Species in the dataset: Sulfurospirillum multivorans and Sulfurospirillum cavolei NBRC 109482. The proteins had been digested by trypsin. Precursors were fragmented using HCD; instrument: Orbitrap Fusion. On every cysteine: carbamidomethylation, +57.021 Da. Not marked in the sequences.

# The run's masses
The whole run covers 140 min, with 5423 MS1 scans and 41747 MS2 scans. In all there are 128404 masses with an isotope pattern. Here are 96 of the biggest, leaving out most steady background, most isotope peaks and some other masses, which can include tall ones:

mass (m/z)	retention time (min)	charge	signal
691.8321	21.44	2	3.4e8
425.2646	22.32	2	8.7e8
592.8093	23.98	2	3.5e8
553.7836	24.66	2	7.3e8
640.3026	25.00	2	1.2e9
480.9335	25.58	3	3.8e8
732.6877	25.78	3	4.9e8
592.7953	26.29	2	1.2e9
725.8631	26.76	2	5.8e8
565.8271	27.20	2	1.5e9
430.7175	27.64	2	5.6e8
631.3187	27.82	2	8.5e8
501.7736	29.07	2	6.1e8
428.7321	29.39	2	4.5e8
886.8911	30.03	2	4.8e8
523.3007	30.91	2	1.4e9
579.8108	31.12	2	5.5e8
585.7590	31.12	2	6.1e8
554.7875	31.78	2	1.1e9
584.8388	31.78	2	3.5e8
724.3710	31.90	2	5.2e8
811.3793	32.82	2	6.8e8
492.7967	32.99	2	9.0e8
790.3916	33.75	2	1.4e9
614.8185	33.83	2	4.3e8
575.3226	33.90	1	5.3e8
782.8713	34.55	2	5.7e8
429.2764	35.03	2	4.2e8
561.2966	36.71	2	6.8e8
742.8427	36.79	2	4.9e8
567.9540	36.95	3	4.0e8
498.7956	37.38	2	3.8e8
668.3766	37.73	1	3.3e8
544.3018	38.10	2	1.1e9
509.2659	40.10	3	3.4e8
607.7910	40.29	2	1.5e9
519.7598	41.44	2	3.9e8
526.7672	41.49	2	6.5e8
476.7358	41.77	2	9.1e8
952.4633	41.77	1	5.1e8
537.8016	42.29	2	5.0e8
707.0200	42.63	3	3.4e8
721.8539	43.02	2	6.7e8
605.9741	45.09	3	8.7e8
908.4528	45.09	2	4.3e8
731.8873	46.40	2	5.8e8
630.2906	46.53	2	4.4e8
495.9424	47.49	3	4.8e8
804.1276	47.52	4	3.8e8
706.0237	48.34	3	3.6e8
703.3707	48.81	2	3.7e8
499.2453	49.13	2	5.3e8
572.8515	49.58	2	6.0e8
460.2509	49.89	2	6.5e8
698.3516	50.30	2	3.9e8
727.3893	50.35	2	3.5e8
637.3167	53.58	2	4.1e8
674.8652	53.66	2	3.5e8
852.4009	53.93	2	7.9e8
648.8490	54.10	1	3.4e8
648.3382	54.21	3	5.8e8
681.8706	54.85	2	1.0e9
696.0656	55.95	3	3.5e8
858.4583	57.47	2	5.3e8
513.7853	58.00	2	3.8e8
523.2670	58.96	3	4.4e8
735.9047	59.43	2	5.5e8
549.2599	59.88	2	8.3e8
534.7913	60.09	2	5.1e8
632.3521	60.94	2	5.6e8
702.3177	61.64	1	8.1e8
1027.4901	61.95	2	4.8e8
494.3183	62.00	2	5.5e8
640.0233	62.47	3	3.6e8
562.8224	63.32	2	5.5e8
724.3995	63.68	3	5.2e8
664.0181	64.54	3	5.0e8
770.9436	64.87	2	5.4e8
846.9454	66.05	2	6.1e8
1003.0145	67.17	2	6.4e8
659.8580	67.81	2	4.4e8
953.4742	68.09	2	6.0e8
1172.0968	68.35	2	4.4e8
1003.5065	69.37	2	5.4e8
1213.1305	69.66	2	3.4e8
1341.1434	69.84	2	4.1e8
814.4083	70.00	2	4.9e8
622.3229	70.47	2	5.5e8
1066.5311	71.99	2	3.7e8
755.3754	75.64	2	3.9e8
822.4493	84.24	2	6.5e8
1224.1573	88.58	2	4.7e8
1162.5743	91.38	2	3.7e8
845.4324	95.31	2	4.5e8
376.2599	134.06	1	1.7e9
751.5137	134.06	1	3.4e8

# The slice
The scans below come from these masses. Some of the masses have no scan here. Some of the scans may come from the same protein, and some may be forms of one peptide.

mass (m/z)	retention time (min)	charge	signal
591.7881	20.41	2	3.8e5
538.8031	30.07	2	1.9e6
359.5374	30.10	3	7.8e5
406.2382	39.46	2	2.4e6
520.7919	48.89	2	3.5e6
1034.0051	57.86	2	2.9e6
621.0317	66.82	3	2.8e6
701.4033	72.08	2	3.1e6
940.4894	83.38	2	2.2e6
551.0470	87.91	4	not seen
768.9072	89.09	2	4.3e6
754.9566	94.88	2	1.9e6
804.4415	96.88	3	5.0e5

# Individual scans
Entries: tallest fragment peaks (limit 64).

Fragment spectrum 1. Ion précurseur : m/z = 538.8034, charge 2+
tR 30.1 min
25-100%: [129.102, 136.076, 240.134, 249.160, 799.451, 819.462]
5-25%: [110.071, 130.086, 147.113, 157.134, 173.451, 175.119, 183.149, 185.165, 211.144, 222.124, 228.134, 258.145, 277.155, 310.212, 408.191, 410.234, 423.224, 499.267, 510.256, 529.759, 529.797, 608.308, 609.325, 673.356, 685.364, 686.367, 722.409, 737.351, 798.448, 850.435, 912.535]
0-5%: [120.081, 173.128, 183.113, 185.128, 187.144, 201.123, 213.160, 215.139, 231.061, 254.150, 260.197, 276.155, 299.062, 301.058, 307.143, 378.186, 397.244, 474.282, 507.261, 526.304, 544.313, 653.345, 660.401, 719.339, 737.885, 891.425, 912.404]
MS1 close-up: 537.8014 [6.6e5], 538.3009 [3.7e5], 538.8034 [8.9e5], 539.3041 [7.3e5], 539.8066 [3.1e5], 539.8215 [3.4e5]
Peak identities: 147.113 y_1, 276.155 y_2, 423.224 y_3, 510.256 y_4, 609.325 y_5, 722.409 y_6, 819.462 y_7, 410.234 y_7^2, 474.282 y_8^2, 258.145 b_2, 129.102 y_1-H2O, 130.086 y_1-NH3, 240.134 b_2-H2O, 529.797 p-H2O^2, 310.212 int PLV, 397.244 int PLVS, 544.313 int PLVSF, 673.356 int PLVSFE, 120.081 F immonium
Interpretation: EKPLVSFEK [99%]
Source protein: DUF748 domain-containing protein (SMUL_0243, A0AA86AIY0)

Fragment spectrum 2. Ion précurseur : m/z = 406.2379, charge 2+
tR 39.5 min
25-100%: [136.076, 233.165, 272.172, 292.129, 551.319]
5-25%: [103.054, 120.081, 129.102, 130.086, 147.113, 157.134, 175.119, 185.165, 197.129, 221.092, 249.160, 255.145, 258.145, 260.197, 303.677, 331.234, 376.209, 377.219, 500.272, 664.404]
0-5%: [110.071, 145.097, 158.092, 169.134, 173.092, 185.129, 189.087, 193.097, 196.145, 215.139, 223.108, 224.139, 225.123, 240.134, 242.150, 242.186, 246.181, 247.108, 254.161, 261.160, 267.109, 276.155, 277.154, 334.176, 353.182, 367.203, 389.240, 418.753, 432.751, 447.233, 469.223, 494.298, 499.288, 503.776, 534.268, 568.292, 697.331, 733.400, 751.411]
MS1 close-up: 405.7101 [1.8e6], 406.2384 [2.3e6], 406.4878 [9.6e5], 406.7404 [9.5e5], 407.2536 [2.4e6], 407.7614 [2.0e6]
Peak identities: 147.113 y_1, 260.197 y_2, 331.234 y_3, 494.298 y_4, 551.319 y_5, 664.404 y_6, 261.160 b_2, 129.102 y_1-H2O, 130.086 y_1-NH3, 242.186 y_2-H2O, 534.268 b_5-H2O, 233.165 a_2, 292.129 int GYA, 334.176 int IGY, 120.081 F immonium, 136.076 Y immonium
Interpretation: FIGYAIK [99%]
Source protein: DUF748 domain-containing protein (SMUL_0243, A0AA86AIY0)

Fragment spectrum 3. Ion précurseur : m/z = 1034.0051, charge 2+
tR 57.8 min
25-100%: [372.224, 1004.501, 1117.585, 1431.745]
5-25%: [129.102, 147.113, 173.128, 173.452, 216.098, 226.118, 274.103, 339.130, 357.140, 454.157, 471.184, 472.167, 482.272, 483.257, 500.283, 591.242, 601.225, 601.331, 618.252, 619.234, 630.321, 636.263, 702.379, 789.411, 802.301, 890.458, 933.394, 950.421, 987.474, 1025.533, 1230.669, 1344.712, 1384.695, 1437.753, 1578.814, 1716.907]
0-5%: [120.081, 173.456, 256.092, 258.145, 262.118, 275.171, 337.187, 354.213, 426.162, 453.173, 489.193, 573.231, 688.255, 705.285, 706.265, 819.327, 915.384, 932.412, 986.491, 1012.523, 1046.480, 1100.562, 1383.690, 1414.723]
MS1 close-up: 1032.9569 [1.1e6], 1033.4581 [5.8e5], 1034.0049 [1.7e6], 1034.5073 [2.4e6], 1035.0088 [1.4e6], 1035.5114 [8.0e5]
Peak identities: 147.113 y_1, 275.171 y_2, 372.224 y_3, 500.283 y_4, 601.331 y_5, 702.379 y_6, 789.411 y_7, 890.458 y_8, 1004.501 y_9, 1117.585 y_10, 1230.669 y_11, 1344.712 y_12, 1431.745 y_13, 1578.814 y_14, 274.103 b_3, 489.193 b_5, 636.263 b_6, 950.421 b_9, 129.102 y_1-H2O, 258.145 y_2-NH3, 354.213 y_3-H2O, 482.272 y_4-H2O, 483.257 y_4-NH3, 986.491 y_9-H2O, 987.474 y_9-NH3, 1100.562 y_10-NH3, 1414.723 y_13-NH3, 256.092 b_3-H2O, 357.140 b_4-H2O, 471.184 b_5-H2O, 472.167 b_5-NH3, 618.252 b_6-H2O, 619.234 b_6-NH3, 705.285 b_7-H2O, 706.265 b_7-NH3, 819.327 b_8-H2O, 932.412 b_9-H2O, 933.394 b_9-NH3, 1046.480 b_10-NH3, 216.098 int TN, 226.118 int QP, 262.118 int NF, 120.081 F immonium
Interpretation: DGTTNFSNLLNTSTTQPQK [99%]
Source protein: DUF748 domain-containing protein (SMUL_0243, A0AA86AIY0)

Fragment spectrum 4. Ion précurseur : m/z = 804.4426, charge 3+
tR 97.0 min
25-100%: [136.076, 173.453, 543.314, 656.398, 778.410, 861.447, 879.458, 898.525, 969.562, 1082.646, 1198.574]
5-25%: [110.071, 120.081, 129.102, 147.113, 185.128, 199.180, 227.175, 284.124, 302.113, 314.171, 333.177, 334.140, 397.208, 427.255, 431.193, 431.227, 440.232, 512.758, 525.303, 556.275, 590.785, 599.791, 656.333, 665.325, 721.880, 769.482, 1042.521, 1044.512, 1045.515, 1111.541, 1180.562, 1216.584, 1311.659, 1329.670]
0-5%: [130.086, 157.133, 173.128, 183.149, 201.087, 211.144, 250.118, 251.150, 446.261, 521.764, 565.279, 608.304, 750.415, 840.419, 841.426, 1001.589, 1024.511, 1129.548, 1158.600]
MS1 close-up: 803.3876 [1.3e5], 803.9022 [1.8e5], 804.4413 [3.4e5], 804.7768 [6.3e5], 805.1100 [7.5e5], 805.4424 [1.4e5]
Peak identities: 147.113 y_1, 333.177 y_3, 446.261 y_4, 543.314 y_5, 656.398 y_6, 769.482 y_7, 898.525 y_8, 969.562 y_9, 1082.646 y_10, 251.150 b_2, 608.304 b_5, 665.325 b_6, 778.410 b_7, 879.458 b_8, 440.232 b_8^2, 1042.521 b_9, 521.764 b_9^2, 1129.548 b_10, 565.279 b_10^2, 1216.584 b_11, 1329.670 b_12, 721.880 b_13^2, 129.102 y_1-H2O, 130.086 y_1-NH3, 525.303 y_5-H2O, 861.447 b_8-H2O, 431.227 b_8-H2O^2, 1024.511 b_9-H2O, 512.758 b_9-H2O^2, 1111.541 b_10-H2O, 556.275 b_10-H2O^2, 1198.574 b_11-H2O, 599.791 b_11-H2O^2, 1311.659 b_12-H2O, 656.333 b_12-H2O^2, 750.415 a_7, 157.133 int IA-CO, 183.149 int LP-CO, 185.128 int IA, 199.180 int LL-CO, 201.087 int AE, 211.144 int LP, 227.175 int LL, 314.171 int IAE, 397.208 int PLGE, 427.255 int IIAE, 110.071 H immonium, 136.076 Y immonium
Interpretation: HLLDEGLTYSSIIAEILPLGEK [99%]
Source protein: Selenide, water dikinase (selD, A0AA86DZ88)

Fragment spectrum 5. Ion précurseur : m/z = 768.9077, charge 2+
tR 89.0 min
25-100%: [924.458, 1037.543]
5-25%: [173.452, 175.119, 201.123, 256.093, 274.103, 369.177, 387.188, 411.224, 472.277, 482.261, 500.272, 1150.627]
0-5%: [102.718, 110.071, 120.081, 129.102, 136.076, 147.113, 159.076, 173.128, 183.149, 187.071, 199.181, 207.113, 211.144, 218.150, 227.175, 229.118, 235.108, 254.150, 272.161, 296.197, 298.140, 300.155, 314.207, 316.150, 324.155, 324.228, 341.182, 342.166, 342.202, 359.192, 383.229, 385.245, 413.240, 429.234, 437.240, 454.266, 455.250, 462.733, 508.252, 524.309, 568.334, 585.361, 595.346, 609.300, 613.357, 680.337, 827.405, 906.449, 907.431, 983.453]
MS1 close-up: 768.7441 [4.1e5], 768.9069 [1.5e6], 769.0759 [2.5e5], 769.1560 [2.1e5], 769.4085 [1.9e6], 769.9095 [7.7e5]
Peak identities: 175.119 y_1, 508.252 y_4, 609.300 y_5, 680.337 y_6, 827.405 y_7, 924.458 y_8, 462.733 y_8^2, 1037.543 y_9, 1150.627 y_10, 187.071 b_2, 274.103 b_3, 387.188 b_4, 500.272 b_5, 613.357 b_6, 906.449 y_8-H2O, 907.431 y_8-NH3, 256.093 b_3-H2O, 369.177 b_4-H2O, 482.261 b_5-H2O, 595.346 b_6-H2O, 159.076 a_2, 359.192 a_4, 472.277 a_5, 585.361 a_6, 173.128 int SL-CO, 183.149 int LP-CO, 199.181 int LL-CO, 201.123 int SL, 211.144 int LP, 227.175 int LL, 254.150 int ASL-H2O, 272.161 int ASL, 296.197 int SLL-H2O, 314.207 int SLL, 324.228 int LLP, 385.245 int ASLL, 120.081 F immonium
Interpretation: DASLLLPFATFADR [99%]
Source protein: DUF748 domain-containing protein (SMUL_0243, A0AA86AIY0)

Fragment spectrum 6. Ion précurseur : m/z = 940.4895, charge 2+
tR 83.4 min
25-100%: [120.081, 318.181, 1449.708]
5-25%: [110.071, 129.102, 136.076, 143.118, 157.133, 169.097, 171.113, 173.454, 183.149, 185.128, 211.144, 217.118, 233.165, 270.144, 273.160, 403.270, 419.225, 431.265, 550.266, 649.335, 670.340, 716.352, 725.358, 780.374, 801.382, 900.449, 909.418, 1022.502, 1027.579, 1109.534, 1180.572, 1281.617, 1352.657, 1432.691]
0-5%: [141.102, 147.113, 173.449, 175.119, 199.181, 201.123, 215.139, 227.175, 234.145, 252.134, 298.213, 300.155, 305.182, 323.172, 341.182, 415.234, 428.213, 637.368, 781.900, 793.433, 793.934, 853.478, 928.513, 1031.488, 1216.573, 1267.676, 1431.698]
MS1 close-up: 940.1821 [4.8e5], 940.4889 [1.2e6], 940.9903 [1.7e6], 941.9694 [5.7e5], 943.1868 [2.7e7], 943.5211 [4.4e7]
Peak identities: 147.113 y_1, 234.145 y_2, 305.182 y_3, 419.225 y_4, 550.266 y_5, 649.335 y_6, 780.374 y_7, 909.418 y_8, 1022.502 y_9, 1109.534 y_10, 1180.572 y_11, 1281.617 y_12, 1352.657 y_13, 1449.708 y_14, 725.358 y_14^2, 781.900 y_15^2, 171.113 b_2, 318.181 b_3, 431.265 b_4, 129.102 y_1-H2O, 217.118 y_2-NH3, 1431.698 y_14-H2O, 1432.691 y_14-NH3, 716.352 y_14-H2O^2, 143.118 a_2, 403.270 a_4, 141.102 int PA-CO, 169.097 int PA, 183.149 int IP-CO, 201.123 int SL, 211.144 int IP, 252.134 int PAT-H2O, 270.144 int PAT, 341.182 int PATA, 428.213 int PATAS, 120.081 F immonium
Interpretation: GIFIPATASLEMVMNASK [99%]
Source protein: DUF748 domain-containing protein (SMUL_0243, A0AA86AIY0)

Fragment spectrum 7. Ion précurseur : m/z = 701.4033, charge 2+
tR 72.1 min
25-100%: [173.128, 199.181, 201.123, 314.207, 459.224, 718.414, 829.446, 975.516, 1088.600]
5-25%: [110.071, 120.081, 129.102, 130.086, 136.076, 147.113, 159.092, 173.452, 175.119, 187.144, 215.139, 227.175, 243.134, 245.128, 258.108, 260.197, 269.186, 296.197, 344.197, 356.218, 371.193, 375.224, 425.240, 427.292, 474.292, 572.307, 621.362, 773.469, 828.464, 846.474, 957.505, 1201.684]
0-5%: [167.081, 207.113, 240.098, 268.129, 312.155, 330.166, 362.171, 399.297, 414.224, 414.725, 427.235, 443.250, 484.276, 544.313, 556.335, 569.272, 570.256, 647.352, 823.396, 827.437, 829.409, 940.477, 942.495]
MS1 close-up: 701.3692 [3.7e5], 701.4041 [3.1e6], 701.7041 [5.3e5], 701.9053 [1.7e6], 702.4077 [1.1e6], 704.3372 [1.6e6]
Peak identities: 147.113 y_1, 260.197 y_2, 375.224 y_3, 474.292 y_4, 621.362 y_5, 718.414 y_6, 846.474 y_7, 975.516 y_8, 1088.600 y_9, 1201.684 y_10, 201.123 b_2, 314.207 b_3, 427.292 b_4, 556.335 b_5, 129.102 y_1-H2O, 130.086 y_1-NH3, 828.464 y_7-H2O, 829.446 y_7-NH3, 957.505 y_8-H2O, 296.197 b_3-H2O, 173.128 a_2, 399.297 a_4, 199.181 int LL-CO, 215.139 int LE-CO, 227.175 int LL, 240.098 int EQ-H2O, 243.134 int LE, 245.128 int PF, 258.108 int EQ, 344.197 int PFV, 356.218 int LLE, 362.171 int FVD, 371.193 int LEQ, 459.224 int PFVD, 484.276 int LLEQ, 572.307 int PFVDL, 120.081 F immonium
Interpretation: SLLLEQPFVDLK [99%]
Source protein: DUF748 domain-containing protein (SMUL_0243, A0AA86AIY0)

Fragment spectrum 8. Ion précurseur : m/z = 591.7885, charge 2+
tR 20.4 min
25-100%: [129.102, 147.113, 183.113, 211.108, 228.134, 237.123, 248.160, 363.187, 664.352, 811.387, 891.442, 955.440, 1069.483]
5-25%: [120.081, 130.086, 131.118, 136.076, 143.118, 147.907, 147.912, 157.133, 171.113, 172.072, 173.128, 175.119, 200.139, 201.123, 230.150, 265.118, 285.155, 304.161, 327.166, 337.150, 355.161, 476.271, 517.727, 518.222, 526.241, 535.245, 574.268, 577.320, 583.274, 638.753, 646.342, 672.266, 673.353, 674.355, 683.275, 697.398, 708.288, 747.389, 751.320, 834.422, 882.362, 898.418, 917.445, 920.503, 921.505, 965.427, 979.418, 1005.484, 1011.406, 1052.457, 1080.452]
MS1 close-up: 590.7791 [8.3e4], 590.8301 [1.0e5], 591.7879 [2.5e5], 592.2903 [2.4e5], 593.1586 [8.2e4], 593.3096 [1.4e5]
Peak identities: 147.113 y_1, 248.160 y_2, 363.187 y_3, 476.271 y_4, 577.320 y_5, 664.352 y_6, 811.387 y_7, 898.418 y_8, 955.440 y_9, 1069.483 y_10, 535.245 y_10^2, 228.134 b_2, 285.155 b_3, 129.102 y_1-H2O, 130.086 y_1-NH3, 230.150 y_2-H2O, 646.342 y_6-H2O, 747.389 y_7-CH4SO, 834.422 y_8-CH4SO, 891.442 y_9-CH4SO, 1005.484 y_10-CH4SO, 1052.457 y_10-NH3, 526.241 y_10-H2O^2, 211.108 b_2-NH3, 355.161 b_4-NH3, 200.139 a_2, 583.274 p-NH3^2, 172.072 int NG
Interpretation: LNGSM[+15.9949]STLDTK [99%]
Source protein: DUF748 domain-containing protein (SMUL_0243, A0AA86AIY0)

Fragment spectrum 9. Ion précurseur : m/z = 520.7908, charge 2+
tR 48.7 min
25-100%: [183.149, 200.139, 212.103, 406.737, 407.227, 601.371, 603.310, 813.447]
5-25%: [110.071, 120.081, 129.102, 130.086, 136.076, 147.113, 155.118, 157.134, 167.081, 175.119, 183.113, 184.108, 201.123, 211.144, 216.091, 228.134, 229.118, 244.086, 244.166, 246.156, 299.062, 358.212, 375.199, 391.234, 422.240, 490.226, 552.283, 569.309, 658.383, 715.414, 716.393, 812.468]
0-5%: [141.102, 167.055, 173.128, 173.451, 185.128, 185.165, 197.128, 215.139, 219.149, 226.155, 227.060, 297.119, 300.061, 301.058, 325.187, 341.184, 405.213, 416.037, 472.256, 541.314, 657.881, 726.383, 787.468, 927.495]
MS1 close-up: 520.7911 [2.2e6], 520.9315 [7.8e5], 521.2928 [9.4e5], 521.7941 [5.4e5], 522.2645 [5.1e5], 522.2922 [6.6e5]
Peak identities: 175.119 y_1, 246.156 y_2, 375.199 y_3, 490.226 y_4, 603.310 y_5, 716.393 y_6, 813.447 y_7, 407.227 y_7^2, 228.134 b_2, 325.187 b_3, 200.139 a_2
Interpretation: NIPILDEAR [98%]
Source protein: Selenide, water dikinase (selD, A0AA86DZ88)
Probable second peptide in the scan: LDPNPLFPK, 2+, precursor 520.79. Ions: 147.113 y_1, 229.118 b_2, 244.166 y_2, 391.234 y_3, 601.371 y_5, 715.414 y_6, 812.468 y_7, 927.495 y_8

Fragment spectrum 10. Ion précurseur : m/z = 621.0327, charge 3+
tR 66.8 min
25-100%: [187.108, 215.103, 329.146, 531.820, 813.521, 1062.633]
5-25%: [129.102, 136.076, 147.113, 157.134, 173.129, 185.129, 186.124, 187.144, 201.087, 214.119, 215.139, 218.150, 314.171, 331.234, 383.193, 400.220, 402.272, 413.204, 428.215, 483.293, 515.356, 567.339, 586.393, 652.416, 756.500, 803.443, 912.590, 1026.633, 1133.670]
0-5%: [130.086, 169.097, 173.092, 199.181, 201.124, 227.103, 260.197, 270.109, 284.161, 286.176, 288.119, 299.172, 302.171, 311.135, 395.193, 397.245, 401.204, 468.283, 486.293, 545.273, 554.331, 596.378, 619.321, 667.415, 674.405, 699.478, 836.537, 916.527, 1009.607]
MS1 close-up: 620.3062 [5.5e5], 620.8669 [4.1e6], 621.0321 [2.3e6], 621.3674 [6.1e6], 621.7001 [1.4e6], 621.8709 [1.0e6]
Peak identities: 147.113 y_1, 260.197 y_2, 331.234 y_3, 515.356 y_5, 652.416 y_6, 836.537 y_8, 483.293 y_9^2, 1062.633 y_10, 531.820 y_10^2, 1133.670 y_11, 567.339 y_11^2, 674.405 y_13^2, 185.129 b_2, 314.171 b_3, 401.204 b_4, 129.102 y_1-H2O, 130.086 y_1-NH3, 383.193 b_4-H2O, 157.134 a_2, 286.176 a_3, 270.109 int AES-H2O, 284.161 int SIT-H2O, 288.119 int AES, 302.171 int SIT, 619.321 int PEALHA
Interpretation: IAESITIAPEALHALALK [98%]
Source protein: DUF748 domain-containing protein (SMUL_0243, A0AA86AIY0)

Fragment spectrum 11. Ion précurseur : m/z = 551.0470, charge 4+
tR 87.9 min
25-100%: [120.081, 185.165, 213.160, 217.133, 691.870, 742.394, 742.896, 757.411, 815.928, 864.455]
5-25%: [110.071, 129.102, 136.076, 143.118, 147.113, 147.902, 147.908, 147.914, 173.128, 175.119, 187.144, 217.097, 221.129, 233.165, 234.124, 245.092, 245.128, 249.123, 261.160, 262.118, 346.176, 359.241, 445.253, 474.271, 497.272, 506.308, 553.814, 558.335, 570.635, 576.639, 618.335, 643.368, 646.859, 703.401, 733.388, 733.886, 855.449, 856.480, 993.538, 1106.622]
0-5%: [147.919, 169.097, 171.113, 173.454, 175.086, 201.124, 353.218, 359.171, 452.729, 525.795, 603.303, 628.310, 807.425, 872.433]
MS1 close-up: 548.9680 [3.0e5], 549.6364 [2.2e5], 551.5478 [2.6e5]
Peak identities: 175.119 y_1, 359.241 y_3, 506.308 y_4, 643.368 y_5, 757.411 y_6, 856.480 y_7, 993.538 y_8, 497.272 y_8^2, 1106.622 y_9, 553.814 y_9^2, 618.335 y_10^2, 691.870 y_11^2, 742.394 y_12^2, 815.928 y_13^2, 864.455 y_14^2, 576.639 y_14^3, 213.160 b_2, 474.271 b_4, 733.388 y_12-H2O^2, 733.886 y_12-NH3^2, 855.449 y_14-H2O^2, 185.165 a_2, 217.133 int PF-CO, 221.129 int FT-CO, 233.165 int LF-CO, 234.124 int FN-CO, 245.128 int PF, 249.123 int FT, 261.160 int LF, 262.118 int FN, 346.176 int PFT, 359.171 int FNP, 110.071 H immonium, 120.081 F immonium, 742.896 y_12^2 iso1
Interpretation: VLFNPFTFELHVNHFALR [99%]
Source protein: DUF748 domain-containing protein (SMUL_0243, A0AA86AIY0)

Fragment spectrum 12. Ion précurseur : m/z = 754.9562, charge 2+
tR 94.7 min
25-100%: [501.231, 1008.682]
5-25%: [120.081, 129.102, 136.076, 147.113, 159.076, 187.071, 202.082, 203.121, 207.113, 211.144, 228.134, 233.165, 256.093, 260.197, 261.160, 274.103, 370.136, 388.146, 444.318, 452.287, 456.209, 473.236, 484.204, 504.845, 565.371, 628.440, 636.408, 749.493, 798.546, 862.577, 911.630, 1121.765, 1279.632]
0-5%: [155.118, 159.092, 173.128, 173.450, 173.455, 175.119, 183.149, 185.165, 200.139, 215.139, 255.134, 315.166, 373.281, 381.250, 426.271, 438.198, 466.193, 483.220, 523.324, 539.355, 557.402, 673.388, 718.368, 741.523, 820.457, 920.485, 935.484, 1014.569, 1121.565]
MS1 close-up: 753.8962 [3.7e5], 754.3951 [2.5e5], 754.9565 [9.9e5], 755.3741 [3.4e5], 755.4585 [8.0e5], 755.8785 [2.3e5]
Peak identities: 147.113 y_1, 260.197 y_2, 373.281 y_3, 444.318 y_4, 557.402 y_5, 628.440 y_6, 741.523 y_7, 798.546 y_8, 911.630 y_9, 1008.682 y_10, 504.845 y_10^2, 1121.765 y_11, 187.071 b_2, 274.103 b_3, 388.146 b_4, 501.231 b_5, 129.102 y_1-H2O, 256.093 b_3-H2O, 370.136 b_4-H2O, 483.220 b_5-H2O, 484.204 b_5-NH3, 935.484 b_10-NH3, 159.076 a_2, 473.236 a_5, 183.149 int LP-CO, 200.139 int NL-CO, 202.082 int SN, 211.144 int LP, 228.134 int NL, 315.166 int SNL, 381.250 int LPLG, 452.287 int PLGLA, 565.371 int PLGLAI
Interpretation: DASNLPLGLAIAILK [99%]
Source protein: DUF748 domain-containing protein (SMUL_0243, A0AA86AIY0)

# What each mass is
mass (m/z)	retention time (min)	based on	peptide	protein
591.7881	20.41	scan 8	LNGSM[+15.9949]STLDTK	DUF748 domain-containing protein (A0AA86AIY0)
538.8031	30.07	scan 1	EKPLVSFEK	DUF748 domain-containing protein (A0AA86AIY0)
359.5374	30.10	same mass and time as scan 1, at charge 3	EKPLVSFEK	DUF748 domain-containing protein (A0AA86AIY0)
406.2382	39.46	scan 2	FIGYAIK	DUF748 domain-containing protein (A0AA86AIY0)
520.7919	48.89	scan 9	NIPILDEAR	selD
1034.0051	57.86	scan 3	DGTTNFSNLLNTSTTQPQK	DUF748 domain-containing protein (A0AA86AIY0)
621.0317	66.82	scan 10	IAESITIAPEALHALALK	DUF748 domain-containing protein (A0AA86AIY0)
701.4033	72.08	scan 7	SLLLEQPFVDLK	DUF748 domain-containing protein (A0AA86AIY0)
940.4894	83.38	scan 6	GIFIPATASLEMVMNASK	DUF748 domain-containing protein (A0AA86AIY0)
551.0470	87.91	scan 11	VLFNPFTFELHVNHFALR	DUF748 domain-containing protein (A0AA86AIY0)
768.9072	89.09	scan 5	DASLLLPFATFADR	DUF748 domain-containing protein (A0AA86AIY0)
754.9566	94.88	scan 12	DASNLPLGLAIAILK	DUF748 domain-containing protein (A0AA86AIY0)
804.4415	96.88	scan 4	HLLDEGLTYSSIIAEILPLGEK	selD

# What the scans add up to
- Scans 1, 2, 3, 5, 6, 7, 8, 10, 11 and 12: 10 peptides of DUF748 domain-containing protein (SMUL_0243, A0AA86AIY0). These scans cover residues 53-70, 101-112, 261-269, 422-439, 538-556, 588-612, 667-673, 711-725 and 897-914 of its 958 residues.
- Scans 4 and 9: 2 peptides of Selenide, water dikinase (selD, A0AA86DZ88). These scans cover residues 250-258 and 317-338 of its 343 residues.